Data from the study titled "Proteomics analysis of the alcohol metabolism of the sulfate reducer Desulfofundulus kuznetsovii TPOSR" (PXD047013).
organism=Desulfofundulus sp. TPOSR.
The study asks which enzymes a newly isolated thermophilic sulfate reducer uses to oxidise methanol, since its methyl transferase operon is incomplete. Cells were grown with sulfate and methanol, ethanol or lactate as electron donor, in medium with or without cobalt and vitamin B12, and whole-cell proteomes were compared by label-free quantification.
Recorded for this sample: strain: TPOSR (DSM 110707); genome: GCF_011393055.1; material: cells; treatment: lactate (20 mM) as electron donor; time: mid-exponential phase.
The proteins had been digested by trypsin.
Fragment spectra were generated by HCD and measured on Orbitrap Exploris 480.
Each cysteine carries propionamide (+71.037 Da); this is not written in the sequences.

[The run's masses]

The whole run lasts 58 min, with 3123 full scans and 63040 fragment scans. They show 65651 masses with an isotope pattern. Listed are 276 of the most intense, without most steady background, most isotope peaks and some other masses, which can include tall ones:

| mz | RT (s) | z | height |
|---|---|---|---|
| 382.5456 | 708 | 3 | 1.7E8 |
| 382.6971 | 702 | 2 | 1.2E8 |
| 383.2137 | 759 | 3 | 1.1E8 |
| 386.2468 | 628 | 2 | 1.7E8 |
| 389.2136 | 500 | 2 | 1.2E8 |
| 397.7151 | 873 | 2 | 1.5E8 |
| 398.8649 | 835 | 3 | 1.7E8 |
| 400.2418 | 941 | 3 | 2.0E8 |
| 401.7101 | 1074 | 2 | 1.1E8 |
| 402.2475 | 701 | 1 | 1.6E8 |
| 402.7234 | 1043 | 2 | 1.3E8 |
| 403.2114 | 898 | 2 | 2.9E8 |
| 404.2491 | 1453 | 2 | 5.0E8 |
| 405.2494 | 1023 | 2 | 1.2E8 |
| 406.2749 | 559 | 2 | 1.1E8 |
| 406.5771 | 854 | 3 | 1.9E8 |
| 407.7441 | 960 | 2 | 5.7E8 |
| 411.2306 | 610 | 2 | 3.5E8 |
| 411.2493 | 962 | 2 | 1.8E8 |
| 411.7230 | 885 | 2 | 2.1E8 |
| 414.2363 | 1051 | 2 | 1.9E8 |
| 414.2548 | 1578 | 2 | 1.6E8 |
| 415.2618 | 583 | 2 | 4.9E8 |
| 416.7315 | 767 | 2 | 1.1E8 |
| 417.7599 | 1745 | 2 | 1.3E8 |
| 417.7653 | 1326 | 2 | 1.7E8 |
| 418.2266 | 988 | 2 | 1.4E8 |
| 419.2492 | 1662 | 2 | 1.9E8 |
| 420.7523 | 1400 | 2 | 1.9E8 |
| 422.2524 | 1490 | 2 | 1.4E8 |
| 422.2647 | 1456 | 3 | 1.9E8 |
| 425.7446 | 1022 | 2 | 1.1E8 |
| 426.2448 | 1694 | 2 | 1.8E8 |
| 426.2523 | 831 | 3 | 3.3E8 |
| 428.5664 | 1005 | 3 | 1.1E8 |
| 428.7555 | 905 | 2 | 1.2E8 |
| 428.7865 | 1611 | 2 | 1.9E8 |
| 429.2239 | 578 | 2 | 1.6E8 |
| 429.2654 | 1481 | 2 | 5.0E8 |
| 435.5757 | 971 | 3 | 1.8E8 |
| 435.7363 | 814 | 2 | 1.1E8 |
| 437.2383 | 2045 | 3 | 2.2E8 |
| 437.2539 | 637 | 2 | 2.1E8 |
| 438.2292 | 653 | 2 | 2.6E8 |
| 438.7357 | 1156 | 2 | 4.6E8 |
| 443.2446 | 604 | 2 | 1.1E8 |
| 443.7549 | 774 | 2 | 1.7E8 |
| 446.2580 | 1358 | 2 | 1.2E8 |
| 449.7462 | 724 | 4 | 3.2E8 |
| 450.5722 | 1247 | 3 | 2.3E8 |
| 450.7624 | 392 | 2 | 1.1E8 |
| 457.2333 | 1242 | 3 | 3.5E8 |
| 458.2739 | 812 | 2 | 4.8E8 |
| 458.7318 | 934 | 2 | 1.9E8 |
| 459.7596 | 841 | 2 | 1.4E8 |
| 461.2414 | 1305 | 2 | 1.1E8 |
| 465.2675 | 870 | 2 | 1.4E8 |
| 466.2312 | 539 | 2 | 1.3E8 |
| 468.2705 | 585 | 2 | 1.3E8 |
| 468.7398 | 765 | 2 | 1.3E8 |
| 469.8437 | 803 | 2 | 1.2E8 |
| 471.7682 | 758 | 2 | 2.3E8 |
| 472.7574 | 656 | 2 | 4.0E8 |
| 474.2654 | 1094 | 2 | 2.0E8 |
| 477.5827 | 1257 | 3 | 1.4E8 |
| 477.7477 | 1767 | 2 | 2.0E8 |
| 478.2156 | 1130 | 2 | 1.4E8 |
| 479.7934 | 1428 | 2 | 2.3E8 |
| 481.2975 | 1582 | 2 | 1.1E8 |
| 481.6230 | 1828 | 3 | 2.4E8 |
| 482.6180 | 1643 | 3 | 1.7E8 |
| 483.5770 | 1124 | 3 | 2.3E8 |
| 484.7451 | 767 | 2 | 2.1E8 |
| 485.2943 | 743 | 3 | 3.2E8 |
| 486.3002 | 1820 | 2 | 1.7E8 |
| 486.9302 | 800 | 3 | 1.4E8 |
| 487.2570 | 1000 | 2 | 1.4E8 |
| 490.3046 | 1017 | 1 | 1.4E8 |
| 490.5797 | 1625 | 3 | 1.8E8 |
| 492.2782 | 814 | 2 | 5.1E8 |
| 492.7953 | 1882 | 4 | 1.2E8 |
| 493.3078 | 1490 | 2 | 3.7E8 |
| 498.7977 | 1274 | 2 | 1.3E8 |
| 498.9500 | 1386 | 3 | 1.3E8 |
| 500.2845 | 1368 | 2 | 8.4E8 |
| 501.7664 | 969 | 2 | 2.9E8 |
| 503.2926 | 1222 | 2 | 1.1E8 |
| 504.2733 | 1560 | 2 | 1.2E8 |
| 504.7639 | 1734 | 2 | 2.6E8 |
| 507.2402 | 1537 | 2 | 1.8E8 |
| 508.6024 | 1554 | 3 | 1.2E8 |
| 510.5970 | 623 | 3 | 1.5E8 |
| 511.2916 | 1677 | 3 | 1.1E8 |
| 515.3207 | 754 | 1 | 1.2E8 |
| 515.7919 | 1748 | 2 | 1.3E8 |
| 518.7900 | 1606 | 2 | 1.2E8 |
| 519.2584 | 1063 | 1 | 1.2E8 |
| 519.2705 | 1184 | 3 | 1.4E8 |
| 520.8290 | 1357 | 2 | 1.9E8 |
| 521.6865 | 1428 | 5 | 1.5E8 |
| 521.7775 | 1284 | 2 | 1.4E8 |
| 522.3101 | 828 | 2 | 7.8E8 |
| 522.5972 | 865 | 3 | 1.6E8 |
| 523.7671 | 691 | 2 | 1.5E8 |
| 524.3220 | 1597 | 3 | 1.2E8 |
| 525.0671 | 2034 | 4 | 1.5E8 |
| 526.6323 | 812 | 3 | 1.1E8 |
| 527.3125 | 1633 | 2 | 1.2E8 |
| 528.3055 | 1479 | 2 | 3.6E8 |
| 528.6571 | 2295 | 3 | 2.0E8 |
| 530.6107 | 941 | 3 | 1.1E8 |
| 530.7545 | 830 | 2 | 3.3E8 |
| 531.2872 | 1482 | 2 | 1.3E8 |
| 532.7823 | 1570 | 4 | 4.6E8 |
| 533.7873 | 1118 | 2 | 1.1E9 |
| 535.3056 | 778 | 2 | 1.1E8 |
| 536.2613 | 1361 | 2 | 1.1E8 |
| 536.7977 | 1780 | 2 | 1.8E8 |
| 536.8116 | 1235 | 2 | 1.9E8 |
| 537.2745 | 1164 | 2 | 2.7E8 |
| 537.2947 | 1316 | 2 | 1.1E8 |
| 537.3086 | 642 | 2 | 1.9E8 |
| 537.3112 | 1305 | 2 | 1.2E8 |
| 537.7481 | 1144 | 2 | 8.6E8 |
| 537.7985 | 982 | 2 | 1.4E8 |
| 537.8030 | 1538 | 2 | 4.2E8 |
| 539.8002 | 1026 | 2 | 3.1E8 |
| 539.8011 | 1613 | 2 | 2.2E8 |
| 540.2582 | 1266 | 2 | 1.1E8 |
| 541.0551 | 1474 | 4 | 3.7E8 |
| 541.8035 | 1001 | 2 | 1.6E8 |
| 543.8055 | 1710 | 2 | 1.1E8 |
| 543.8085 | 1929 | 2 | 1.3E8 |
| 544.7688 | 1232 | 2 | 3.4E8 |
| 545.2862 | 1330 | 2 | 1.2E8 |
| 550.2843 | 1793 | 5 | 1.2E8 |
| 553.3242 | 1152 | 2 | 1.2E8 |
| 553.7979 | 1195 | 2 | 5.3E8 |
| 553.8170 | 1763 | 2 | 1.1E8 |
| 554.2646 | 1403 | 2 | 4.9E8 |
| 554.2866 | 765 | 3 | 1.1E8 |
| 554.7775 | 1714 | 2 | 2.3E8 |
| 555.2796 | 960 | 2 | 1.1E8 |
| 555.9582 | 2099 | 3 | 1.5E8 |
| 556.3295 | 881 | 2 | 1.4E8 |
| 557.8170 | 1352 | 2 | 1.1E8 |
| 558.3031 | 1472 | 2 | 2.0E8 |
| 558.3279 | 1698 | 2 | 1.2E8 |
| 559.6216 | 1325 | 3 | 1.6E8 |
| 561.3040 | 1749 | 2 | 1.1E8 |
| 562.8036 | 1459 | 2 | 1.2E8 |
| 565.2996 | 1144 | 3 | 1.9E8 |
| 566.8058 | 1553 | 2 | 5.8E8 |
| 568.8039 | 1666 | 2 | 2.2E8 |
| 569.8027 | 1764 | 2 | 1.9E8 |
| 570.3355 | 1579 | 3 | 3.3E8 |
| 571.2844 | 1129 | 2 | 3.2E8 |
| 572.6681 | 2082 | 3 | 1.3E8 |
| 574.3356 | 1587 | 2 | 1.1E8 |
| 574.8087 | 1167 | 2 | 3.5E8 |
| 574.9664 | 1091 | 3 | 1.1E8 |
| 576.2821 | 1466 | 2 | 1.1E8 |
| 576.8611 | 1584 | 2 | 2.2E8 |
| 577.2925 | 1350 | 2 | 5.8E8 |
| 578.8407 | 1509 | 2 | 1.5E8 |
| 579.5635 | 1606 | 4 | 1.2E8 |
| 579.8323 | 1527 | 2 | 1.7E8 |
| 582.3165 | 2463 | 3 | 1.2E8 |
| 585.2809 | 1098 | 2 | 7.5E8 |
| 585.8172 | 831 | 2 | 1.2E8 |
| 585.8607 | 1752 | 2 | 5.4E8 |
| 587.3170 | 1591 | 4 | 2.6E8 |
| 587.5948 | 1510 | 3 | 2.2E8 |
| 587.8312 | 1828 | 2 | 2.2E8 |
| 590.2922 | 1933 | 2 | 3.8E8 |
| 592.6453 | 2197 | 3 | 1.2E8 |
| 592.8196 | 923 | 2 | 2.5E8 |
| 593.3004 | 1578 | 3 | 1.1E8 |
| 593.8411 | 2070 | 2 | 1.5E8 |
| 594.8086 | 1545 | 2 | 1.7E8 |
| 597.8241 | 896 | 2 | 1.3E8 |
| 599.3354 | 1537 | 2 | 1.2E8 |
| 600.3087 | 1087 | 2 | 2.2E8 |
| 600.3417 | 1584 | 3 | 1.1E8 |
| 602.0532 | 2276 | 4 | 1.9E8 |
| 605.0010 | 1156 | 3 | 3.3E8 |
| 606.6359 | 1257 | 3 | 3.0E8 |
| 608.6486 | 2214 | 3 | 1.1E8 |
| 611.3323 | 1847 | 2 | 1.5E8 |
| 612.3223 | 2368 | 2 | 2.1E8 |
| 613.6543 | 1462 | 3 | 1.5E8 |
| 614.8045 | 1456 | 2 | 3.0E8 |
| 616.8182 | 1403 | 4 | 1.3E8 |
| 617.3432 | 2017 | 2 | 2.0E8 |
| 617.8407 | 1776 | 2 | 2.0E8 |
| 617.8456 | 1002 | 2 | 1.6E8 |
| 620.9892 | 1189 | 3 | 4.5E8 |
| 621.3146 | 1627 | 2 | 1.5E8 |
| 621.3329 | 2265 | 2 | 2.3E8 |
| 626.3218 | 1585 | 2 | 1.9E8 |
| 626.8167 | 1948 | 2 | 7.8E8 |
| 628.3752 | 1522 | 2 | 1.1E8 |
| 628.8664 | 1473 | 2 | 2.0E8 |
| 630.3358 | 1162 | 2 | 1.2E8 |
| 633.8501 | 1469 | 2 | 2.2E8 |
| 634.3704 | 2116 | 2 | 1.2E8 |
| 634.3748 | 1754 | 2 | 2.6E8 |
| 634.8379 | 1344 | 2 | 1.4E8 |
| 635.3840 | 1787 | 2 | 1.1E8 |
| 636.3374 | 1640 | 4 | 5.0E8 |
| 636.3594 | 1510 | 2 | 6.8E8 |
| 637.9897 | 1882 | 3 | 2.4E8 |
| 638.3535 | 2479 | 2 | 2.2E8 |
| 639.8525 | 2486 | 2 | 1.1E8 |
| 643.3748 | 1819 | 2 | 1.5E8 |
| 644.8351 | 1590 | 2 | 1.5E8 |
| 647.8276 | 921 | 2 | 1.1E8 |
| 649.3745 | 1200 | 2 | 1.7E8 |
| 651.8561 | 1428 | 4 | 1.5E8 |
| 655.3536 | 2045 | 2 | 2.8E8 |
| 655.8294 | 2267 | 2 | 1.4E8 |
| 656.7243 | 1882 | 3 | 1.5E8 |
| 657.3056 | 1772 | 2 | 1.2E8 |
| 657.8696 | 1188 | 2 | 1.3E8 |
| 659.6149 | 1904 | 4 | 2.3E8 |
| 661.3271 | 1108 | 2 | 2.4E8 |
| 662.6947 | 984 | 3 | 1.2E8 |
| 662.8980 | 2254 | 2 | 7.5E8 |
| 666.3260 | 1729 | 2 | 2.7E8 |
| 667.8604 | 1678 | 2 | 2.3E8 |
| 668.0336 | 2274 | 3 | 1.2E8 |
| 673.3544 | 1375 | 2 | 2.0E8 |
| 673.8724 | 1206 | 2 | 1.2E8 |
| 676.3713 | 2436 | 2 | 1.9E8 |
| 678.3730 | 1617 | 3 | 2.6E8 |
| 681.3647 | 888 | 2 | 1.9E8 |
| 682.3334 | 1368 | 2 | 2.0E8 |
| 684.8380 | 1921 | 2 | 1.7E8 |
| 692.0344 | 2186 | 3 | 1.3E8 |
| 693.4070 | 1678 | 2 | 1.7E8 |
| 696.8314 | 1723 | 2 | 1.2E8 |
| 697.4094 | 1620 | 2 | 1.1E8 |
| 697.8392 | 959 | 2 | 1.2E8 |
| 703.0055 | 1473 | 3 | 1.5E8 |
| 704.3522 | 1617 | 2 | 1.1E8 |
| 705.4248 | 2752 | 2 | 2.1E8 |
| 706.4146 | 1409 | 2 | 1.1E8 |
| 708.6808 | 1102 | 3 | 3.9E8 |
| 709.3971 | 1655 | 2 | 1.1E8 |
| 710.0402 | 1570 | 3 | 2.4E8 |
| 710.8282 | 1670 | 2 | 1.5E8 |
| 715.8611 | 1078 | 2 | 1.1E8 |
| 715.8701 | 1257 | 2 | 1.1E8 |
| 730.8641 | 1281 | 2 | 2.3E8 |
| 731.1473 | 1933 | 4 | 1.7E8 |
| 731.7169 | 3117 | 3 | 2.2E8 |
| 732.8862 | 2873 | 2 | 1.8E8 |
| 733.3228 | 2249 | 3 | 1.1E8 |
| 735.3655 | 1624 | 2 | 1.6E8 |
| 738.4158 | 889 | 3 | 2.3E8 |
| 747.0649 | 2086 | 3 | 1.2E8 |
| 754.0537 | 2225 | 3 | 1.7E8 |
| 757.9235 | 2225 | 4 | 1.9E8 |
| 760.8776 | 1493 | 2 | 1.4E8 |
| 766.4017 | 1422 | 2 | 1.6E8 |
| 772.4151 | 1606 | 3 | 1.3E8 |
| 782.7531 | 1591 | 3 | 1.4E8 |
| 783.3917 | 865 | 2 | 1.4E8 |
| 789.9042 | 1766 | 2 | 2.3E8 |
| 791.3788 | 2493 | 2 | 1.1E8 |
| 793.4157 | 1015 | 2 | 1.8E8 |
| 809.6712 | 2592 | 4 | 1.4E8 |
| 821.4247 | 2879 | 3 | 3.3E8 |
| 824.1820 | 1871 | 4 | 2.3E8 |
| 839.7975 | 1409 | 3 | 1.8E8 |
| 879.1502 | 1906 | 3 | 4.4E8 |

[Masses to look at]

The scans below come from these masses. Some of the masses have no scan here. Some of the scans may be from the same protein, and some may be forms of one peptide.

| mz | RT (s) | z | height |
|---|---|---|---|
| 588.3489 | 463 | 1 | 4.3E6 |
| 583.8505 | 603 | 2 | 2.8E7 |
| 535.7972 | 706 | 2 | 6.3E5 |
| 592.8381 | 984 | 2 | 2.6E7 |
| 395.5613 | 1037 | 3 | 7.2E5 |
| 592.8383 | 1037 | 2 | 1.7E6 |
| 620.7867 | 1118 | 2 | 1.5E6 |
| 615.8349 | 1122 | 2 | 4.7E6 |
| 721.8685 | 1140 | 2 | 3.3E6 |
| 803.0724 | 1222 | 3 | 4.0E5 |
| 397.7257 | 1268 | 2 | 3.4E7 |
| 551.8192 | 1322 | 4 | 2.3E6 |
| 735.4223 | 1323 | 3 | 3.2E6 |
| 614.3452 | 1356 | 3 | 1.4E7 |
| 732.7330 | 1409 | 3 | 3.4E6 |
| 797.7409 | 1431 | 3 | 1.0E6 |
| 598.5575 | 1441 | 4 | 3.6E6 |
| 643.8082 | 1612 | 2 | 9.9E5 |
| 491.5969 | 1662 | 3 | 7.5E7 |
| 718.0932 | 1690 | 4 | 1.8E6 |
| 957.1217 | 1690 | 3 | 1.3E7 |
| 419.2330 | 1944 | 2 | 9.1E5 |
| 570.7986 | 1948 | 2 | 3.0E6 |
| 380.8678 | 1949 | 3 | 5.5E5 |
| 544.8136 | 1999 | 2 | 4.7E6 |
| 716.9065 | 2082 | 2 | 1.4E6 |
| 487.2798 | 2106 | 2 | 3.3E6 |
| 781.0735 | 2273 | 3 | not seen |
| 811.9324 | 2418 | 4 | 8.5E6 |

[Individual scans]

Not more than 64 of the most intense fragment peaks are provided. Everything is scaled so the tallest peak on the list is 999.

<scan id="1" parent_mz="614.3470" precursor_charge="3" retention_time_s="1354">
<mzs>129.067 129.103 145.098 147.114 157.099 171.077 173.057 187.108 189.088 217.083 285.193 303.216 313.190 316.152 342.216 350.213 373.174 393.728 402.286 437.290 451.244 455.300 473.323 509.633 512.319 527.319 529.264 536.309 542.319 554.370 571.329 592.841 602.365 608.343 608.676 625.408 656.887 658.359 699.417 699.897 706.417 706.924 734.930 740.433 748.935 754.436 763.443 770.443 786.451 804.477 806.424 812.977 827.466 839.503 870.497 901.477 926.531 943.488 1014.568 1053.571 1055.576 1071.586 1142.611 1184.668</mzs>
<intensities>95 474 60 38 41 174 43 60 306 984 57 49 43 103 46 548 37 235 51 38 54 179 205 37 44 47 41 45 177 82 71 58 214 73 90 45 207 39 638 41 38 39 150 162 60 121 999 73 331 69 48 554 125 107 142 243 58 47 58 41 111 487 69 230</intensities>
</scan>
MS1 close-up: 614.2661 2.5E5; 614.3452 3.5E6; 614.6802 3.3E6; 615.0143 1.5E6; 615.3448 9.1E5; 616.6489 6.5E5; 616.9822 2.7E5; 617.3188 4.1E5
Peptide call: TDVGGVKIGLDSPEAVRK (very strong, 99%)
Protein: Acetyltransferase (SAMN02745219_01243, A0A1M6ELP2, Desulfofundulus thermosubterraneus)
Annotated peaks:
ion	m/z
y1-H2O	129.103
y1	147.114
internal-VG	157.099
a2	189.088
b2	217.083
internal-GVK	285.193
y2	303.216
internal-VGGV	313.190
b3	316.152
internal-GGVK	342.216
y6^2	350.213
b4	373.174
y7^2	393.728
y3	402.286
y8^2	451.244
y4	473.323
b6	529.264
y16^3	542.319
y11^2	592.841
y5	602.365
precursor-H2O^3	608.343
precursor-NH3^3	608.676
y12^2	656.887
y6	699.417
y13^2	706.417
y13^2 iso1	706.924
y14^2	734.930
y15-H2O^2	754.436
y15^2	763.443
b8	770.443
y7	786.451
y16^2	812.977
b9	827.466
y17^2	870.497
y8	901.477
y9	1014.568
y10-H2O	1053.571
b11	1055.576
y10	1071.586
b12	1142.611
y11	1184.668

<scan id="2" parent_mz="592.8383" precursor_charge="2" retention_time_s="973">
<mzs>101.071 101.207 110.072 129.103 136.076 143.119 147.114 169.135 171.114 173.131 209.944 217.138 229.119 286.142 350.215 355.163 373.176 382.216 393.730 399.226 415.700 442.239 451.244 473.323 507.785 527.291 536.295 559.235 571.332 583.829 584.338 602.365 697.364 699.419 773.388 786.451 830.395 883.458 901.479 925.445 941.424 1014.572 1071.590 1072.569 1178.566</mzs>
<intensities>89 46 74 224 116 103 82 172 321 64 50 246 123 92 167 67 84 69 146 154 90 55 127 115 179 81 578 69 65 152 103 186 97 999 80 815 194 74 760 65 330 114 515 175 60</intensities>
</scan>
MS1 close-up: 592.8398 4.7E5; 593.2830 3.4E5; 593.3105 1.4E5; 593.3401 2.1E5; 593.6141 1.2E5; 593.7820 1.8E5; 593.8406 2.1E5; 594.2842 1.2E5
Compared with scan 1, this peptide measures about 656.36 Da lighter. Recurring here: scan 1's y6, y6^2, y7, y7^2, y8, y8^2, y9 and y10. Moved by the same mass: that scan's b9 to 171.114 (b2 here), b11 to 399.226 (b4 here).
Peptide call: IGLDSPEAVRK (very strong, 99%)
Protein: Acetyltransferase (SAMN02745219_01243, A0A1M6ELP2, Desulfofundulus thermosubterraneus)
Annotated peaks:
ion	m/z
y1-H2O	129.103
a2	143.119
y1	147.114
b2	171.114
internal-LD	229.119
internal-GLD	286.142
y6^2	350.215
internal-GLDS	373.176
y7^2	393.730
b4	399.226
y8-H2O^2	442.239
y8^2	451.244
y4	473.323
y9^2	507.785
y10-H2O^2	527.291
y10^2	536.295
precursor-H2O^2	583.829
y5	602.365
y6	699.419
y7	786.451
y8	901.479
y9	1014.572
y10	1071.590

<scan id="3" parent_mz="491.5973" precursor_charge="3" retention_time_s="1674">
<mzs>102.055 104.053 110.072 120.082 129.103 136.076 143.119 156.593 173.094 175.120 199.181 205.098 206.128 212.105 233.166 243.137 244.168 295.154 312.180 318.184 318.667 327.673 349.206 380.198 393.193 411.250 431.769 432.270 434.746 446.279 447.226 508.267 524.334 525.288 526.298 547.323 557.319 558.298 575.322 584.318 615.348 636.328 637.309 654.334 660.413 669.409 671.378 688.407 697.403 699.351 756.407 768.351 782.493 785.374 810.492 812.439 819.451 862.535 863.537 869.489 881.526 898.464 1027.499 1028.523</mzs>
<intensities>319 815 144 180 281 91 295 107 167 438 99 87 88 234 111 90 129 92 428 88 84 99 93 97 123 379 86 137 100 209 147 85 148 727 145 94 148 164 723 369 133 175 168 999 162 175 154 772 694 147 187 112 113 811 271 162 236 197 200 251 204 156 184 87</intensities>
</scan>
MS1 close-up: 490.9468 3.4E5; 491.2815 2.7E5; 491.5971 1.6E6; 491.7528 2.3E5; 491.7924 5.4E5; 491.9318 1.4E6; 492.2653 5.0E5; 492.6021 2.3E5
Peptide call: KGFIEIMENVHR (very strong, 99%)
Protein: Acetyltransferase (SAMN02745219_01243, A0A1M6ELP2, Desulfofundulus thermosubterraneus)
Annotated peaks:
ion	m/z
imm(E)	102.055
imm(M)	104.053
imm(H)	110.072
imm(F)	120.082
y2^2	156.593
y1	175.120
internal-GF	205.098
y3^2	206.128
internal-IE	243.137
y2-NH3	295.154
y2	312.180
internal-GFI	318.184
y5-H2O^2	318.667
y5^2	327.673
y6^2	393.193
y3	411.250
b4	446.279
internal-GFIE	447.226
y4-NH3	508.267
y4	525.288
b5-H2O	557.319
b5-NH3	558.298
b5	575.322
y5-H2O	636.328
y5-NH3	637.309
y5	654.334
a6	660.413
b6-NH3	671.378
b6	688.407
y6-NH3	768.351
y6	785.374
b7	819.451
y7	898.464
y8	1027.499

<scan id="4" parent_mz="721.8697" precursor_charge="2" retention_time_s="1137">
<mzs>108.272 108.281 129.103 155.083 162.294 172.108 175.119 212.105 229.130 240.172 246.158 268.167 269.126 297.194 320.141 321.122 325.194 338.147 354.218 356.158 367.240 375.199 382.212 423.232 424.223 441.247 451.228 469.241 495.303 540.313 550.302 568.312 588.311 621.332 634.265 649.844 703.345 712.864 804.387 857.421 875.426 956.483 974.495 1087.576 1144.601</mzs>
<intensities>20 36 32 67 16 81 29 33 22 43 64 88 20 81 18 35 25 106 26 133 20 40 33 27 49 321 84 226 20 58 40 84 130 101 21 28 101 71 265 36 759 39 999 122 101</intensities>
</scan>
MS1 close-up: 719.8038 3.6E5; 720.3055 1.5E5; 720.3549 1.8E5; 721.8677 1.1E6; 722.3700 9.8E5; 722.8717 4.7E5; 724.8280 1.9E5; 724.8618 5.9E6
Peptide call: SGGPGIVATDNVEAR (very strong, 99%)
Protein: Acetyltransferase (SAMN02745219_01243, A0A1M6ELP2, Desulfofundulus thermosubterraneus)
Annotated peaks:
ion	m/z
internal-GP	155.083
y1	175.119
internal-GGP	212.105
y2-NH3	229.130
y2	246.158
internal-PGI	268.167
internal-GGPG	269.126
b5-H2O	338.147
b5	356.158
y3	375.199
a6	441.247
b6-H2O	451.228
b6	469.241
a7	540.313
b7-H2O	550.302
b7	568.312
y5	588.311
y12^2	621.332
y13^2	649.844
y6	703.345
precursor-H2O^2	712.864
y7	804.387
y8-H2O	857.421
y8	875.426
y9-H2O	956.483
y9	974.495
y10	1087.576
y11	1144.601

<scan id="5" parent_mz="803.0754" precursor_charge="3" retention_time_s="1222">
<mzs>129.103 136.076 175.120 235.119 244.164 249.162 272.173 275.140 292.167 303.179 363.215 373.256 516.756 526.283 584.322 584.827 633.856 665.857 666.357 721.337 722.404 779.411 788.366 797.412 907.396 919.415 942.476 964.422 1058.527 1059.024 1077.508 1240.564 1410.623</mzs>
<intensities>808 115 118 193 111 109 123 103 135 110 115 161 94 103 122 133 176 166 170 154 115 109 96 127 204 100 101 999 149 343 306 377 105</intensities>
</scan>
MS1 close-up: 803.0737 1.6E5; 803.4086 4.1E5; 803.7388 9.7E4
Peptide call: KYPHKPIM[Oxidation]GVYLGGESMAEGAR (strong, 90%)
Protein: Acetyltransferase (SAMN02745219_01243, A0A1M6ELP2, Desulfofundulus thermosubterraneus)
Annotated peaks:
ion	m/z
imm(Y)	136.076
y1	175.120
internal-PH	235.119
b2-NH3	275.140
b2	292.167
y3	303.179
internal-PHK	363.215
b4	526.283
b10^2	584.322
b10^2 iso1	584.827
b11^2	665.857
b11^2 iso1	666.357
y7	721.337
b12^2	722.404
b14^2	779.411
precursor-NH3^3	797.412
y9	907.396
y10	964.422
y20^2	1058.527
y20^2 iso1	1059.024
y11	1077.508
y12	1240.564

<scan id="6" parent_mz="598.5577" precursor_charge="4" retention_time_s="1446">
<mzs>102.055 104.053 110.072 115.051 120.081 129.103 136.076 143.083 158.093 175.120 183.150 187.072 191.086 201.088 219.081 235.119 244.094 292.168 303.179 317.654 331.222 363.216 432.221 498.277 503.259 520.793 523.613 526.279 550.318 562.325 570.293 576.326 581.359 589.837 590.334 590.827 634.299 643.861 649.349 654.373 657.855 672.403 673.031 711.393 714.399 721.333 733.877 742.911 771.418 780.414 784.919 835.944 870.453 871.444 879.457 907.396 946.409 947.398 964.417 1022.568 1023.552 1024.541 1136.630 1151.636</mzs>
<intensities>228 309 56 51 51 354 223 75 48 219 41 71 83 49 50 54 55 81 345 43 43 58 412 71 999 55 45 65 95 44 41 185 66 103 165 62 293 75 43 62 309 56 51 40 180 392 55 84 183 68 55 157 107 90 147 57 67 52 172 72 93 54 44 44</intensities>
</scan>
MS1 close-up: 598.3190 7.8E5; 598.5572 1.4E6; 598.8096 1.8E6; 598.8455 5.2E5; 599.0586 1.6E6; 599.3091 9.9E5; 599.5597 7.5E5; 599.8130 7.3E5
Relative to scan 5, this peptide measures about 16.00 Da lighter. The peaks in common include that scan's b2, b4, y1, y3, y7, y9 and y10. Shifted by that mass, divided by the ion's charge: that scan's b10^2 to 576.326, b11^2 to 657.855, b12^2 to 714.399, b14^2 to 771.418.
Peptide call: KYPHKPIMGVYLGGESMAEGAR (very strong, 99%)
Protein: Acetyltransferase (SAMN02745219_01243, A0A1M6ELP2, Desulfofundulus thermosubterraneus)
Annotated peaks:
ion	m/z
imm(E)	102.055
imm(M)	104.053
imm(H)	110.072
internal-GG	115.051
imm(Y)	136.076
y1-NH3	158.093
y1	175.120
internal-GE	187.072
internal-SM-CO	191.086
internal-AE	201.088
internal-SM	219.081
internal-PH	235.119
internal-GGE	244.094
b2	292.168
y3	303.179
y6^2	317.654
internal-PHK	363.216
y4	432.221
b8^2	498.277
y5	503.259
b4	526.279
b10^2	576.326
y6	634.299
b11-NH3^2	649.349
b5	654.373
b11^2	657.855
b12^2	714.399
y7	721.333
b13^2	742.911
b14^2	771.418
b15^2	835.944
b16-H2O^2	870.453
b16^2	879.457
y9	907.396
y10-H2O	946.409
y10-NH3	947.398
y10	964.417
b10	1151.636

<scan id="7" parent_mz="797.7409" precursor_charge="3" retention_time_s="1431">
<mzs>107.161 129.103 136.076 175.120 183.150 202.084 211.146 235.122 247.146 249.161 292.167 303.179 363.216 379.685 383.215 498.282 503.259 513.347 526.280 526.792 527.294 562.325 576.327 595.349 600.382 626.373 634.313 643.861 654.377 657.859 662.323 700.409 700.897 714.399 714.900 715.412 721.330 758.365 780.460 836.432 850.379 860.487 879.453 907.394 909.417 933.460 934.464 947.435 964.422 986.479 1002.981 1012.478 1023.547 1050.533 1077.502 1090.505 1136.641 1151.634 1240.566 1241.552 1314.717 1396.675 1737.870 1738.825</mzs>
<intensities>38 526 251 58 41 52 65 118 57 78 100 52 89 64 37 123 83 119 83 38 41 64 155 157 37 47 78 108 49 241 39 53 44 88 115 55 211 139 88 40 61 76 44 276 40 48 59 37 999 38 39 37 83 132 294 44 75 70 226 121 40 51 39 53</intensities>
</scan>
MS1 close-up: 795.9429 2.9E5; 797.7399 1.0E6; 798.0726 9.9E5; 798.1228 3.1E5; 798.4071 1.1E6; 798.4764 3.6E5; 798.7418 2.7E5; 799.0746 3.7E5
The same neutral mass as scan 6, at another charge and at about the same time. Recurring here: scan 6's b12^2, b16^2, y1, y3, y5, y7, y9 and y10.
Peptide call: KYPHKPIMGVYLGGESMAEGAR (very strong, 99%)
Protein: Acetyltransferase (SAMN02745219_01243, A0A1M6ELP2, Desulfofundulus thermosubterraneus)
Annotated peaks:
ion	m/z
imm(Y)	136.076
y1	175.120
internal-PI-CO	183.150
internal-PI	211.146
internal-PH	235.122
b2	292.167
y3	303.179
internal-PHK	363.216
b8^2	498.282
y5	503.259
b4	526.280
b9^2	526.792
b9^2 iso1	527.294
b10^2	576.327
b5	654.377
b11^2	657.859
b12^2	714.399
b12^2 iso1	714.900
y7	721.330
y8	850.379
b16^2	879.453
y9	907.394
y18^2	933.460
y10	964.422
y20^2	1050.533
y11	1077.502
b10	1151.634
y12	1240.566
b11	1314.717
y14	1396.675

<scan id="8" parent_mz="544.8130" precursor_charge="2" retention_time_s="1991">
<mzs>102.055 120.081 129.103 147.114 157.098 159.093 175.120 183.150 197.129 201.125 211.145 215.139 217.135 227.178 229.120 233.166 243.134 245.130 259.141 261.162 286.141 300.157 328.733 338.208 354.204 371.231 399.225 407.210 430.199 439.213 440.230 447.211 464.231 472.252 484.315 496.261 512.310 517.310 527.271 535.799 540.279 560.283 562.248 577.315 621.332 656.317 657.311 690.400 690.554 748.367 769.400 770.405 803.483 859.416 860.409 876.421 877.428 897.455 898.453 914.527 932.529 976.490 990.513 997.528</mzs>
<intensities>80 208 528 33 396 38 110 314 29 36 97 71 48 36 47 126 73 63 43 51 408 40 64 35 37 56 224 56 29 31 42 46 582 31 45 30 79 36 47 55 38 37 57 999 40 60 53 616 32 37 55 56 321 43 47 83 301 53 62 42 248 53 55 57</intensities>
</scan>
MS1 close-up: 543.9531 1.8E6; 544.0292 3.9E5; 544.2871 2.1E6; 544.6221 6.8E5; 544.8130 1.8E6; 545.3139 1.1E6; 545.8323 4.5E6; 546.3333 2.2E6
Peptide call: GVELIIGMTR (very strong, 99%)
Protein: Acetyltransferase (SAMN02745219_01243, A0A1M6ELP2, Desulfofundulus thermosubterraneus)
Annotated peaks:
ion	m/z
imm(E)	102.055
a2	129.103
b2	157.098
y1	175.120
internal-VE-CO	201.125
internal-EL-CO	215.139
internal-LI	227.178
internal-VE	229.120
internal-EL	243.134
y2-NH3	259.141
b3	286.141
a4	371.231
b4	399.225
y3	407.210
y4	464.231
a5	484.315
b5	512.310
y5	577.315
y6	690.400
y7	803.483
y8	932.529

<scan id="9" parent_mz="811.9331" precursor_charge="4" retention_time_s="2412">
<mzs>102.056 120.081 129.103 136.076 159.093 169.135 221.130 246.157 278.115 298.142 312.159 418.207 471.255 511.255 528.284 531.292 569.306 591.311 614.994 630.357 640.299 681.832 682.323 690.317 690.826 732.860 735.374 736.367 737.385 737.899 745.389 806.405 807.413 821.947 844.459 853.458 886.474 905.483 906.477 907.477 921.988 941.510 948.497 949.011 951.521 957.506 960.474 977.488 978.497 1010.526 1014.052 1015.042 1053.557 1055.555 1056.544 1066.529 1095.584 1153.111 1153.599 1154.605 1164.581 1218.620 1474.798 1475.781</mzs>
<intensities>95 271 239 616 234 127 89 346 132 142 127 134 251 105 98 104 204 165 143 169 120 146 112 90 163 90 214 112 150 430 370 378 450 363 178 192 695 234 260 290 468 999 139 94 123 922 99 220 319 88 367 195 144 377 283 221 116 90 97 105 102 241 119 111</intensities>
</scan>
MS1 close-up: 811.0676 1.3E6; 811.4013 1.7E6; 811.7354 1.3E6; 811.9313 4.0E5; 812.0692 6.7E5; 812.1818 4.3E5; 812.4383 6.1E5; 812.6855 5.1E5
Peptide call: FTKETIED[Methyl]LRGGLPAEAALYNPVDVLGDAR (weak, 50%); FTKETIE[Methyl]DLRGGLPAEAALYNPVDVLGDAR (very weak, 15%); FTKE[Methyl]TIEDLRGGLPAEAALYNPVDVLGDAR (very weak, 15%); FTK[Methyl]ETIEDLRGGLPAEAALYNPVDVLGDAR (very weak, 10%)
These differ only in where the modification sits.
Protein: Acetyltransferase (SAMN02745219_01243, A0A1M6ELP2, Desulfofundulus thermosubterraneus)
Annotated peaks, assuming the first:
ion	m/z
imm(E)	102.056
imm(F)	120.081
imm(Y)	136.076
a2	221.130
y2	246.157
internal-YN	278.115
internal-PAE	298.142
internal-PVD	312.159
y4	418.207
y9^2	471.255
y10^2	528.284
y5	531.292
b16^3	591.311
b17^3	614.994
y6	630.357
y14^2	737.385
b13^2	737.899
y7	745.389
b15^2	821.947
y8	844.459
b16^2	886.474
b25^3	905.483
b17^2	921.988
y9	941.510
b18-H2O^2	948.497
b18^2	957.506
b8-H2O	960.474
b8	978.497
b19^2	1014.052
y10	1055.555
b20^2	1095.584
y11	1218.620
b13	1474.798

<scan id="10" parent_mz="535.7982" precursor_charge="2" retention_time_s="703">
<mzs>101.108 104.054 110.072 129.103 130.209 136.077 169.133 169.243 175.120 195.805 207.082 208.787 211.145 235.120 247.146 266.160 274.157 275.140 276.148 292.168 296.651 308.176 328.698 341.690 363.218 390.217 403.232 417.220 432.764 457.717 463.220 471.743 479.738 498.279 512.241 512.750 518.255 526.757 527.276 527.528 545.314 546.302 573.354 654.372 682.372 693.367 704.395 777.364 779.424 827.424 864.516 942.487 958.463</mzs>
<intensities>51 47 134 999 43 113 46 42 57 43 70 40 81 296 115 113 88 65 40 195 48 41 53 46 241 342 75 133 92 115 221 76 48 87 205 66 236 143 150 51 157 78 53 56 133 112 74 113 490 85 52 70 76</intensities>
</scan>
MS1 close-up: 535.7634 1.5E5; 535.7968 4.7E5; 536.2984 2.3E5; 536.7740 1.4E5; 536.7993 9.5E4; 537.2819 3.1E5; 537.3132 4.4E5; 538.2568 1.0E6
Against scan 7, the neutral mass is about 1320.62 Da lighter. The peaks in common include that scan's b2, b5 and b8^2. Moved by the same mass, divided by the ion's charge: that scan's y20^2 to 390.217 (y7^2 here).
Peptide call: KYPHKPIMG (very strong, 99%)
Protein: Acetyltransferase (SAMN02745219_01243, A0A1M6ELP2, Desulfofundulus thermosubterraneus)
Annotated peaks:
ion	m/z
a1	101.108
imm(M)	104.054
imm(H)	110.072
imm(Y)	136.077
y2	207.082
b2-H2O	274.157
b2-NH3	275.140
b2	292.168
y6^2	341.690
internal-PHK	363.218
y7^2	390.217
y4	417.220
b7^2	432.764
y8^2	471.743
b8^2	498.279
precursor-NH3^2	527.276
y5	545.314
internal-PHKPI	573.354
b5	654.372
y6	682.372
internal-PHKPIM	704.395
y7	779.424
b7	864.516
y8	942.487

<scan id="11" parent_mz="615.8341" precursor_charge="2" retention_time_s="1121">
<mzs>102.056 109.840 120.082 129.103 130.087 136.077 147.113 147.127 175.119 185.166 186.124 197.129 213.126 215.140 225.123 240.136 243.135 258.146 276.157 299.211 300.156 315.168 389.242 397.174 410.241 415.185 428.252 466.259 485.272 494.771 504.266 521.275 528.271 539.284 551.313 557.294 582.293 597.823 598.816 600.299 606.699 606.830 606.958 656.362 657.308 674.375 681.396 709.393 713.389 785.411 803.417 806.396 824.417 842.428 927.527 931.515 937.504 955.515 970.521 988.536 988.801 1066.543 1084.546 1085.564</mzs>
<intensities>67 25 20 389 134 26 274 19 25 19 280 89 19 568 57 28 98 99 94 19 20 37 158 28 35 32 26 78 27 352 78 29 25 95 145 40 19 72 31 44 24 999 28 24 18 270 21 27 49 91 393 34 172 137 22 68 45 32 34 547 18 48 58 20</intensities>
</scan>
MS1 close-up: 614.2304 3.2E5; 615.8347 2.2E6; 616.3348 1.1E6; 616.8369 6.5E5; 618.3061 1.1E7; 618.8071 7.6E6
Peptide call: EIGKEGLDLEK (very strong, 99%)
Protein: a variant or close relative of Acetyltransferase (SAMN02745219_01243, A0A1M6ELP2, Desulfofundulus thermosubterraneus)
Annotated peaks:
ion	m/z
a1	102.056
y1-H2O	129.103
y1-NH3	130.087
y1	147.113
internal-GK	186.124
a2	215.140
b2-H2O	225.123
b2	243.135
y2-H2O	258.146
y2	276.157
internal-IGK	299.211
b3	300.156
internal-GKE	315.168
y3	389.242
b4-H2O	410.241
internal-EGLD	415.185
b4	428.252
y8^2	466.259
y9^2	494.771
y4	504.266
b5-H2O	539.284
y10^2	551.313
b5	557.294
precursor-H2O^2	606.830
y6-H2O	656.362
y6	674.375
b7-H2O	709.393
y7-H2O	785.411
y7	803.417
b8-H2O	824.417
b8	842.428
y8	931.515
b9-H2O	937.504
b9	955.515
y9-H2O	970.521
y9	988.536
b10-H2O	1066.543
b10	1084.546

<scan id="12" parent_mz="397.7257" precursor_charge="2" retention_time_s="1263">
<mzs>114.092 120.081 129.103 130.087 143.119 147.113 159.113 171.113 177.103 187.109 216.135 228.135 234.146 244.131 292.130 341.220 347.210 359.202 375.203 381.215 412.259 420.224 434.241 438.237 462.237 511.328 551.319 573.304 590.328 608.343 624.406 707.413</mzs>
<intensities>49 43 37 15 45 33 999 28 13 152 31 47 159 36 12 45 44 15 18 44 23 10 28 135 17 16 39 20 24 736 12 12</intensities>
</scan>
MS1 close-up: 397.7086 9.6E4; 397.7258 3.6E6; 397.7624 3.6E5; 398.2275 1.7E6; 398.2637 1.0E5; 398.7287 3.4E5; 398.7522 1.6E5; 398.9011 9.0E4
Peptide call: SVGLGFSK (very strong, 99%)
Protein: Acetyltransferase (SAMN02745219_01243, A0A1M6ELP2, Desulfofundulus thermosubterraneus)
Annotated peaks:
ion	m/z
imm(F)	120.081
y1-H2O	129.103
y1-NH3	130.087
y1	147.113
a2	159.113
b2	187.109
a3	216.135
internal-GLG	228.135
y2	234.146
b3	244.131
internal-GFS	292.130
internal-GLGF	375.203
y3	381.215
y4-H2O	420.224
y4	438.237
y5	551.319
y6-H2O	590.328
y6	608.343
y7	707.413
Probably co-isolated: GLIVAPPK (2+, m/z 397.76): b2 171.113, y3 341.220, y4 412.259, y5 511.328, y6 624.406

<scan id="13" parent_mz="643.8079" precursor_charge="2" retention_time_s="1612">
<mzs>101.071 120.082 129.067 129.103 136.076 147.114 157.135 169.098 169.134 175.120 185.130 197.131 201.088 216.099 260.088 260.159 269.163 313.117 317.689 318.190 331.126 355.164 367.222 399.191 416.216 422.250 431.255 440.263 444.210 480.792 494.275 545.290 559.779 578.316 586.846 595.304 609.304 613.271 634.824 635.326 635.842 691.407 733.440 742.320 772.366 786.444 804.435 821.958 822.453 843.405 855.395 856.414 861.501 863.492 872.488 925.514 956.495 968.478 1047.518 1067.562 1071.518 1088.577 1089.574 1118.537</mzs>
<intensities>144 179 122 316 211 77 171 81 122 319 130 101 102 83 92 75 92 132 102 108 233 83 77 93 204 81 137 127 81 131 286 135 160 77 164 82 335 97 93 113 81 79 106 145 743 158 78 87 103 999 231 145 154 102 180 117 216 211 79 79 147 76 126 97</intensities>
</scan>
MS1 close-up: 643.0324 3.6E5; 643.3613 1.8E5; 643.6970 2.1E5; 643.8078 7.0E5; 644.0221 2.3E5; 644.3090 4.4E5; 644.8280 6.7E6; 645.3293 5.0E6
Peptide call: AGSDLAYDTAFR (very strong, 99%)
Protein: Acetyltransferase (SAMN02745219_01243, A0A1M6ELP2, Desulfofundulus thermosubterraneus)
Annotated peaks:
ion	m/z
a2	101.071
imm(F)	120.082
b2	129.067
imm(Y)	136.076
internal-LA-CO	157.135
y1	175.120
internal-LA	185.130
b3	216.099
internal-GSD	260.088
b4-H2O	313.117
b4	331.126
a5	416.216
b5	444.210
y4	494.275
y5	609.304
y6	772.366
y7	843.405
y8	956.495
y9	1071.518

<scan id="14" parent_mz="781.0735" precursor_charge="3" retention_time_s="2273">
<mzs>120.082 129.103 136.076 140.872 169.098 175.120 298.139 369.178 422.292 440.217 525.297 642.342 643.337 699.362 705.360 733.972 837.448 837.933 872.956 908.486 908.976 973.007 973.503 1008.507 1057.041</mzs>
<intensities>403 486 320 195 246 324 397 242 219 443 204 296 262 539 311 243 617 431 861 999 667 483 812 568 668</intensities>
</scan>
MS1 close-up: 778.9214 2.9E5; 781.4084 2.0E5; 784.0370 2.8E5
Peptide call: GGLPAEAALYNPVDVLGDARADR at M+1 (strong, 90%)
Protein: Acetyltransferase (SAMN02745219_01243, A0A1M6ELP2, Desulfofundulus thermosubterraneus)
Annotated peaks:
ion	m/z
imm(Y)	136.076
internal-PA	169.098
y1	175.120
internal-PAE	298.139
internal-PAEA	369.178
internal-PAEAA	440.217
y12^2	642.342
y13^2	699.362
y15^2	837.448
y16^2	872.956
y17^2	908.486
y18^2	973.007
y18^2 iso1	973.503
y19^2	1008.507
y20^2	1057.041

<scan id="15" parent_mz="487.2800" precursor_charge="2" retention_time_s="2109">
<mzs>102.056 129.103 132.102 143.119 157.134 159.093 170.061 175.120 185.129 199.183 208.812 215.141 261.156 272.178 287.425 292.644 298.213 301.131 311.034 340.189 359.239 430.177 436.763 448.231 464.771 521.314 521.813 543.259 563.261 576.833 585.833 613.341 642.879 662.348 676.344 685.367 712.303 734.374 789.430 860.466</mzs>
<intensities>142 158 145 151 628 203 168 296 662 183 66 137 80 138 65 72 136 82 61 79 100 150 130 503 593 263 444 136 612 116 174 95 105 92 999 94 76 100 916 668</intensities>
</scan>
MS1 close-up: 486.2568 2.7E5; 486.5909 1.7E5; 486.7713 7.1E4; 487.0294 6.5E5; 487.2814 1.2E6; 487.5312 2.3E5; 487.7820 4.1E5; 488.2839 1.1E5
Peptide call: IAILDWSR (very strong, 99%)
Protein: Acetyltransferase (SAMN02745219_01243, A0A1M6ELP2, Desulfofundulus thermosubterraneus)
Annotated peaks:
ion	m/z
a2	157.134
imm(W)	159.093
y1	175.120
b2	185.129
b3	298.213
y3	448.231
y4	563.261
y5	676.344
y6	789.430
y7	860.466

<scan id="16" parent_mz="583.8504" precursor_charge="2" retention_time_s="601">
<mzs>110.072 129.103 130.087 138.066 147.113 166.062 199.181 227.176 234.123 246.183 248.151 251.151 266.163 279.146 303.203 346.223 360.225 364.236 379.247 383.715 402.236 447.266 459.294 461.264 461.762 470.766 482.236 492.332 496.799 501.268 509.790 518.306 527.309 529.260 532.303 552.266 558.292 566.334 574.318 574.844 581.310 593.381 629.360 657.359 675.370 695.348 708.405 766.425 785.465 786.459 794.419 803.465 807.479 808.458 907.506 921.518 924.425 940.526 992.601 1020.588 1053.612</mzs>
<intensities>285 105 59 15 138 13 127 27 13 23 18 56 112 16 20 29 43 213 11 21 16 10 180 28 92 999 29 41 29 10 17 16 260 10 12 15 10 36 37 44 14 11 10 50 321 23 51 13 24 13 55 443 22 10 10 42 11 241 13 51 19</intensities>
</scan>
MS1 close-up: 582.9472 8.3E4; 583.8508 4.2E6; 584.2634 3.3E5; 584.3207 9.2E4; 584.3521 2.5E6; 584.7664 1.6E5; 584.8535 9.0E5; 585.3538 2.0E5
Peptide call: ILHKTDVGGVK (very strong, 99%)
Protein: Acetyltransferase (SAMN02745219_01243, A0A1M6ELP2, Desulfofundulus thermosubterraneus)
Annotated peaks:
ion	m/z
imm(H)	110.072
y1-H2O	129.103
y1-NH3	130.087
y1	147.113
a2	199.181
b2	227.176
y2	246.183
internal-LH	251.151
internal-HK	266.163
y3	303.203
b3-H2O	346.223
y4	360.225
b3	364.236
internal-LHK	379.247
y8^2	402.236
y5	459.294
b9^2	461.264
y9-H2O^2	461.762
y9^2	470.766
internal-HKTD	482.236
b4	492.332
y10-H2O^2	518.306
y10^2	527.309
y6	574.318
precursor-H2O^2	574.844
b5	593.381
y7-H2O	657.359
y7	675.370
b6	708.405
y8	803.465
b7	807.479
b9	921.518
y9	940.526
b10	1020.588
y10	1053.612

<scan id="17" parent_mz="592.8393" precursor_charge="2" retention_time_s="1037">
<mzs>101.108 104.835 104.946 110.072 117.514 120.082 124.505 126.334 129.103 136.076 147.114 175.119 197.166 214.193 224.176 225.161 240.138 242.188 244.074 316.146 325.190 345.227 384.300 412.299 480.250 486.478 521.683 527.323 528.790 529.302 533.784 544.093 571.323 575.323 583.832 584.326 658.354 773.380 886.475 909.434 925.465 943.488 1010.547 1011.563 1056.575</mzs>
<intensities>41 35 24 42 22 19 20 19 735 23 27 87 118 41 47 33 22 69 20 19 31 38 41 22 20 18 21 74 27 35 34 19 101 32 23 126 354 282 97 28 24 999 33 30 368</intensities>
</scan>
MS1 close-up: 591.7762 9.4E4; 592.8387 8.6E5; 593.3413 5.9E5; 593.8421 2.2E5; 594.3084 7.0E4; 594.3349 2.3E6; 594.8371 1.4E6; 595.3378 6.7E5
Peptide call: KIGLDSPEAVR (very strong, 99%)
Protein: Acetyltransferase (SAMN02745219_01243, A0A1M6ELP2, Desulfofundulus thermosubterraneus)
Annotated peaks:
ion	m/z
a1	101.108
y1	175.119
a2	214.193
b2-H2O	224.176
b2-NH3	225.161
b2	242.188
y3	345.227
a4	384.300
b4	412.299
b5	527.323
y10^2	528.790
y5	571.323
precursor-H2O^2	583.832
precursor-NH3^2	584.326
y6	658.354
y7	773.380
y8	886.475
y9-H2O	925.465
y9	943.488
b10	1010.547
y10	1056.575

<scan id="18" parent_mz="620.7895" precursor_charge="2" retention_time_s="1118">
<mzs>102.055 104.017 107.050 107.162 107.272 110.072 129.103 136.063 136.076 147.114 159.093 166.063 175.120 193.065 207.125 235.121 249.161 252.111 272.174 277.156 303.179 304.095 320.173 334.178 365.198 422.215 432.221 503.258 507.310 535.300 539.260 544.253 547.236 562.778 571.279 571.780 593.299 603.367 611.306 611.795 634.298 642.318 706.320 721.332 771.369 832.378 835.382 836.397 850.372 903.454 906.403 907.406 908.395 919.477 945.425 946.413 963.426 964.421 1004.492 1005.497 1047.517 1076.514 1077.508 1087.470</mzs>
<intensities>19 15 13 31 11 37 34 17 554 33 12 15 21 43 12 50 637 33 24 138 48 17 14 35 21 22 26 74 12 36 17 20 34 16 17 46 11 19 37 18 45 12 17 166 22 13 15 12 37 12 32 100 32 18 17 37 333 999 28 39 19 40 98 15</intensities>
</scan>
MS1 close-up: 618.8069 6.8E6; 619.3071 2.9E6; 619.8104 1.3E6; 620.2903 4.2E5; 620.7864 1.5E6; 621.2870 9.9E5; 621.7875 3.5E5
Compared with scan 7, this peptide measures about 1150.64 Da lighter. Shared peaks include scan 7's y1, y3, y5, y7, y8, y9, y10 and y11.
Peptide call: YLGGESMAEGAR (very strong, 99%)
Protein: Acetyltransferase (SAMN02745219_01243, A0A1M6ELP2, Desulfofundulus thermosubterraneus)
Annotated peaks:
ion	m/z
imm(E)	102.055
imm(Y)	136.076
y1	175.120
a2	249.161
b2	277.156
y3	303.179
b3	334.178
y4	432.221
y5	503.258
y11^2	539.260
y6	634.298
y7	721.332
y8-H2O	832.378
y8	850.372
y9	907.406
y10-H2O	946.413
y10	964.421
y11	1077.508

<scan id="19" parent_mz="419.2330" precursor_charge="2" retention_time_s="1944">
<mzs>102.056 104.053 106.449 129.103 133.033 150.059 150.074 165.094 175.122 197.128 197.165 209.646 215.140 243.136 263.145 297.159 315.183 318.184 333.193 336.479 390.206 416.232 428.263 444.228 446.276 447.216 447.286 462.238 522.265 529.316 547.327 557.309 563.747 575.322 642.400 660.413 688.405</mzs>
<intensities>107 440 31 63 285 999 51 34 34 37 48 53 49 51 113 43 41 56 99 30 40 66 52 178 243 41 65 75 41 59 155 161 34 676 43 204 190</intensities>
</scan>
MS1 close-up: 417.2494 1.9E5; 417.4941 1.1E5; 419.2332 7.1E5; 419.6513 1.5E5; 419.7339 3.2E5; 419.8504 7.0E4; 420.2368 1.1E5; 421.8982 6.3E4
Compared with scan 3, this peptide measures about 635.32 Da lighter. Shared peaks include that scan's b4, b5 and b6. Shifted by that mass: that scan's y6 to 150.059 (y1 here), y7 to 263.145 (y2 here).
Peptide call: KGFIEIM (strong, 90%)
Protein: Acetyltransferase (SAMN02745219_01243, A0A1M6ELP2, Desulfofundulus thermosubterraneus)
Annotated peaks:
ion	m/z
imm(E)	102.056
imm(M)	104.053
y1	150.059
internal-IE-CO	215.140
internal-IE	243.136
y2	263.145
b3-H2O	315.183
internal-GFI	318.184
b3	333.193
internal-FIE	390.206
b4-H2O	428.263
b4	446.276
a5	547.327
b5-H2O	557.309
b5	575.322
a6	660.413
b6	688.405

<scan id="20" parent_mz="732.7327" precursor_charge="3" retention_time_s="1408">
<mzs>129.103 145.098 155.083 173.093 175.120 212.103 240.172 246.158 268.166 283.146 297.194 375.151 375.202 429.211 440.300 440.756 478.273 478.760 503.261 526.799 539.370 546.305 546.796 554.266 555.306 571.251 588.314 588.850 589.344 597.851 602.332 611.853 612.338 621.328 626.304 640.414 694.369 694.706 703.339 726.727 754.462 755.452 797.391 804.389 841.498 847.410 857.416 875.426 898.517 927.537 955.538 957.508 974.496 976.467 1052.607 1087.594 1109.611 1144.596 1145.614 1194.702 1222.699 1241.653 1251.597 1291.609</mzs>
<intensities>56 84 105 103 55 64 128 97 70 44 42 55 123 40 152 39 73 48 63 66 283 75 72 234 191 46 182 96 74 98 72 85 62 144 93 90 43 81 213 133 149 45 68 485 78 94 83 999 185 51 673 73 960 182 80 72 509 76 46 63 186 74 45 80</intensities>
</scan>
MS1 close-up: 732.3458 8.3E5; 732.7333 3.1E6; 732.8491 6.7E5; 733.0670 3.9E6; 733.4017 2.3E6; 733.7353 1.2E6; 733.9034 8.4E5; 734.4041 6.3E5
Relative to scan 4, the neutral mass is about 753.45 Da heavier. Shared peaks include that scan's y3, y5, y6, y7, y8, y9, y11 and y12^2. Moved by the same mass: scan 4's b5 to 1109.611 (b12 here), b6 to 1222.699 (b13 here).
Peptide call: RVAIVTNSGGPGIVATDNVEAR (very strong, 99%)
Protein: Acetyltransferase (SAMN02745219_01243, A0A1M6ELP2, Desulfofundulus thermosubterraneus)
Annotated peaks:
ion	m/z
internal-AT-CO	145.098
internal-GP	155.083
internal-AT	173.093
y1	175.120
internal-GGP	212.103
y2	246.158
internal-PGI	268.166
y3	375.202
y8-H2O^2	429.211
b4	440.300
b9-H2O^2	440.756
b10^2	478.273
b11^2	526.799
b5	539.370
b12-H2O^2	546.305
b12-NH3^2	546.796
b12^2	555.306
y5	588.314
b13^2	611.853
y12^2	621.328
b6	640.414
y6	703.339
precursor-H2O^3	726.727
b7	754.462
y7	804.389
b8	841.498
y8-H2O	857.416
y8	875.426
b9	898.517
a10	927.537
b10	955.538
y9	974.496
b12	1109.611
y11	1144.596
a13	1194.702
b13	1222.699
y12	1241.653

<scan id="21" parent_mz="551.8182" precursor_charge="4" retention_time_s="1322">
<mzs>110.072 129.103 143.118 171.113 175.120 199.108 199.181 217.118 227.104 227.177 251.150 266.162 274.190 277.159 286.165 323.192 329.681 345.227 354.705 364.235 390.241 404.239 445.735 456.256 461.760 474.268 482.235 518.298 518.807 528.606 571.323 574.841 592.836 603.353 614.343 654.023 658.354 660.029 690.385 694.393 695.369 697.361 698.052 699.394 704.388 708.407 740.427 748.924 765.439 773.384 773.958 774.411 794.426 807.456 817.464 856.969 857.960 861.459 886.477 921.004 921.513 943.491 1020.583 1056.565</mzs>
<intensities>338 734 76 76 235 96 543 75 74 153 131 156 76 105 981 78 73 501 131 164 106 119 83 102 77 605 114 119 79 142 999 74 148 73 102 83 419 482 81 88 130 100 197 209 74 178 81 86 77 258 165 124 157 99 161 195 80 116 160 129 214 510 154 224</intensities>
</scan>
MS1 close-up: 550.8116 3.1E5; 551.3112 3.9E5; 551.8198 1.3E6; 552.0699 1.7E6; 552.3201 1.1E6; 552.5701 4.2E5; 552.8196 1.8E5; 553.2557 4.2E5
Relative to scan 17, this peptide measures about 1019.58 Da heavier. Recurring here: that scan's y1, y3, y5, y6, y7, y8, y9 and y10.
Peptide call: ILHKTDVGGVKIGLDSPEAVR (very strong, 99%)
Protein: Acetyltransferase (SAMN02745219_01243, A0A1M6ELP2, Desulfofundulus thermosubterraneus)
Annotated peaks:
ion	m/z
imm(H)	110.072
internal-IG-CO	143.118
internal-IG	171.113
y1	175.120
internal-PE-CO	199.108
a2	199.181
internal-PE	227.104
b2	227.177
internal-LH	251.150
internal-HK	266.162
y2	274.190
y5-H2O^2	277.159
y5^2	286.165
y6^2	329.681
y3	345.227
b6^2	354.705
b3	364.235
b7^2	404.239
y4-H2O	456.256
y4	474.268
internal-HKTD	482.235
y5	571.323
b11^2	574.841
y11^2	592.836
y18^3	614.343
y6	658.354
y19^3	660.029
b6-H2O	690.385
y14^2	699.394
b6	708.407
y15^2	748.924
b15-NH3^2	765.439
y7	773.384
b15^2	773.958
b7	807.456
b16^2	817.464
y17^2	856.969
y8	886.477
y18^2	921.004
b9	921.513
y9	943.491
b10	1020.583
y10	1056.565

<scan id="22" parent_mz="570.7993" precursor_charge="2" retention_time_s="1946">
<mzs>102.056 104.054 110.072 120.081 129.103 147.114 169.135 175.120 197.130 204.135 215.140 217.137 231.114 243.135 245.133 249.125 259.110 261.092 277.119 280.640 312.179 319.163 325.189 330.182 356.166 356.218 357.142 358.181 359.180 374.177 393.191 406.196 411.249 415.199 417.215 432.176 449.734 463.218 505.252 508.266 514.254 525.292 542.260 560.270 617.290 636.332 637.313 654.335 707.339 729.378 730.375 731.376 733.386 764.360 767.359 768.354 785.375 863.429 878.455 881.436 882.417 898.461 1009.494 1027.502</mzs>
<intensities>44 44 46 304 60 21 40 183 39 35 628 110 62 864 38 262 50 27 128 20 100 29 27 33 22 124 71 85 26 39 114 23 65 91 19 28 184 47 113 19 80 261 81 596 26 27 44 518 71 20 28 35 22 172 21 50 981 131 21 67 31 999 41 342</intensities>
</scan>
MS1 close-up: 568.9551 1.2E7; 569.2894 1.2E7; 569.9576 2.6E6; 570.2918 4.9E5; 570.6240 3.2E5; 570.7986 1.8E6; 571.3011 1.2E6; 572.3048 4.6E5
Compared with scan 3, this peptide measures about 332.19 Da lighter. Recurring here: scan 3's y2, y3, y4, y5, y6, y6^2, y7 and y8. Moved by the same mass: scan 3's b5 to 243.135 (b2 here), b6 to 356.218 (b3 here).
Peptide call: IEIMENVHR (very strong, 99%)
Protein: Acetyltransferase (SAMN02745219_01243, A0A1M6ELP2, Desulfofundulus thermosubterraneus)
Annotated peaks:
ion	m/z
imm(E)	102.056
imm(M)	104.054
imm(H)	110.072
y1	175.120
a2	215.140
internal-IM-CO	217.137
b2	243.135
internal-IM	245.133
internal-ME	261.092
y2	312.179
internal-EIM-H2O	356.166
b3	356.218
internal-EIM	374.177
y6^2	393.191
y3	411.249
y7^2	449.734
y8-H2O^2	505.252
y4-NH3	508.266
y8^2	514.254
y4	525.292
y5-NH3	637.313
y5	654.335
y6-H2O	767.359
y6-NH3	768.354
y6	785.375
y7-NH3	881.436
y7	898.461
y8-H2O	1009.494
y8	1027.502

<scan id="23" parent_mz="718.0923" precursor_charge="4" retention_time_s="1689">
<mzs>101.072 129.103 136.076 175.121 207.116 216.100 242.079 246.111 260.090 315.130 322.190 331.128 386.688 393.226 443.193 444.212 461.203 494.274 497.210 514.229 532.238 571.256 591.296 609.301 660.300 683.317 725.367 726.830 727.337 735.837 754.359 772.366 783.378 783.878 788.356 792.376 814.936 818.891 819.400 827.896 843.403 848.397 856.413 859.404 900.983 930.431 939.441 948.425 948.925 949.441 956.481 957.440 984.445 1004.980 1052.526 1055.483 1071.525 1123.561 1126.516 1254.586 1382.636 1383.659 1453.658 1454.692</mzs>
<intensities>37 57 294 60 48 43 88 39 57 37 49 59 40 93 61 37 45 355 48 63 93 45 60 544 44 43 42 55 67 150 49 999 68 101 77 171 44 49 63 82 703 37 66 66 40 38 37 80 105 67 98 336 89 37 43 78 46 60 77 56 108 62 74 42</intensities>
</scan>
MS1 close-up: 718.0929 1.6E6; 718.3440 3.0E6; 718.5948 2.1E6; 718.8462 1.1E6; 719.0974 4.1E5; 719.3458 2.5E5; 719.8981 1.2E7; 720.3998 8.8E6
Compared with scan 13, the neutral mass is about 1582.74 Da heavier. Recurring here: scan 13's y1, y4, y5, y6, y7, y8 and y9.
Peptide call: SGTSQAGAQAASSHTGALAGSDLAYDTAFR (very strong, 99%)
Protein: Acetyltransferase (SAMN02745219_01243, A0A1M6ELP2, Desulfofundulus thermosubterraneus)
Annotated peaks:
ion	m/z
imm(Q)	101.072
imm(Y)	136.076
y1	175.121
internal-SQ	216.100
internal-GSD-H2O	242.079
b3	246.111
internal-GSD	260.090
b4-H2O	315.130
y2	322.190
internal-AGSD	331.128
y6^2	386.688
y3	393.226
b5-H2O	443.193
b5	461.203
y4	494.274
b6-H2O	514.229
b6	532.238
b7-H2O	571.256
y5-H2O	591.296
y5	609.301
b8	660.300
b17-H2O^2	726.830
b17-H2O^2 iso1	727.337
b17^2	735.837
y6-H2O	754.359
y6	772.366
b18-H2O^2	783.378
b18-H2O^2 iso1	783.878
b9	788.356
b18^2	792.376
b19-H2O^2	818.891
b19-H2O^2 iso1	819.400
b19^2	827.896
y7	843.403
b20^2	856.413
b10	859.404
b11	930.431
b22-H2O^2	948.425
b22-NH3^2	948.925
y8	956.481
b22^2	957.440
b23-H2O^2	1004.980
y9	1071.525
b17-NH3	1453.658

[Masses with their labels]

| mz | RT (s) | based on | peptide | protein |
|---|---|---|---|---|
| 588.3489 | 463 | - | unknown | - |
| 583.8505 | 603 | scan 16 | ILHKTDVGGVK | Acetyltransferase (A0A1M6ELP2) |
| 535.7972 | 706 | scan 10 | KYPHKPIMG | Acetyltransferase (A0A1M6ELP2) |
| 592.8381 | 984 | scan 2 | IGLDSPEAVRK | Acetyltransferase (A0A1M6ELP2) |
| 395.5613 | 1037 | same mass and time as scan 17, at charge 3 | KIGLDSPEAVR | Acetyltransferase (A0A1M6ELP2) |
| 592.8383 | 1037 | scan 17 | KIGLDSPEAVR | Acetyltransferase (A0A1M6ELP2) |
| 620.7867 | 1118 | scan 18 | YLGGESMAEGAR | Acetyltransferase (A0A1M6ELP2) |
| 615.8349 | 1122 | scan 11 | EIGKEGLDLEK | a variant or close relative of Acetyltransferase (A0A1M6ELP2) |
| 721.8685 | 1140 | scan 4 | SGGPGIVATDNVEAR | Acetyltransferase (A0A1M6ELP2) |
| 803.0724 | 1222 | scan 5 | KYPHKPIM[Oxidation]GVYLGGESMAEGAR | Acetyltransferase (A0A1M6ELP2) |
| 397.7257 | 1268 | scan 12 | SVGLGFSK | Acetyltransferase (A0A1M6ELP2) |
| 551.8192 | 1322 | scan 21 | ILHKTDVGGVKIGLDSPEAVR | Acetyltransferase (A0A1M6ELP2) |
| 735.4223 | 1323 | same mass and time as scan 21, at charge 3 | ILHKTDVGGVKIGLDSPEAVR | Acetyltransferase (A0A1M6ELP2) |
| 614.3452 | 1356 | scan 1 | TDVGGVKIGLDSPEAVRK | Acetyltransferase (A0A1M6ELP2) |
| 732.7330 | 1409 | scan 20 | RVAIVTNSGGPGIVATDNVEAR | Acetyltransferase (A0A1M6ELP2) |
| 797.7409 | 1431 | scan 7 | KYPHKPIMGVYLGGESMAEGAR | Acetyltransferase (A0A1M6ELP2) |
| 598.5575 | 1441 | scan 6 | KYPHKPIMGVYLGGESMAEGAR | Acetyltransferase (A0A1M6ELP2) |
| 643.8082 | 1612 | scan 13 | AGSDLAYDTAFR | Acetyltransferase (A0A1M6ELP2) |
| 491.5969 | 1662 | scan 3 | KGFIEIMENVHR | Acetyltransferase (A0A1M6ELP2) |
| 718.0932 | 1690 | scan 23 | SGTSQAGAQAASSHTGALAGSDLAYDTAFR | Acetyltransferase (A0A1M6ELP2) |
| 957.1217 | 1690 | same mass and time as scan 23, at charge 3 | SGTSQAGAQAASSHTGALAGSDLAYDTAFR | Acetyltransferase (A0A1M6ELP2) |
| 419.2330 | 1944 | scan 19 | KGFIEIM | Acetyltransferase (A0A1M6ELP2) |
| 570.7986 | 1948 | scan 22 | IEIMENVHR | Acetyltransferase (A0A1M6ELP2) |
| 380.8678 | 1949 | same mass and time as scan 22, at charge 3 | IEIMENVHR | Acetyltransferase (A0A1M6ELP2) |
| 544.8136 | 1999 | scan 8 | GVELIIGMTR | Acetyltransferase (A0A1M6ELP2) |
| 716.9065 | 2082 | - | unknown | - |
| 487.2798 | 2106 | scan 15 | IAILDWSR | Acetyltransferase (A0A1M6ELP2) |
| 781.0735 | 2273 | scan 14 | GGLPAEAALYNPVDVLGDARADR at M+1 | Acetyltransferase (A0A1M6ELP2) |
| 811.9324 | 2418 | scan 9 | FTKETIED[Methyl]LRGGLPAEAALYNPVDVLGDAR (site uncertain) | Acetyltransferase (A0A1M6ELP2) |

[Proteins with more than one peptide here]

- Scans 1, 2, 3, 4, 5, 6, 7, 8, 9, 10, 11, 12, 13, 14, 15, 16, 17, 18, 19, 20, 21, 22 and 23: 21 peptides of Acetyltransferase (SAMN02745219_01243, A0A1M6ELP2, Desulfofundulus thermosubterraneus) or of its close relatives.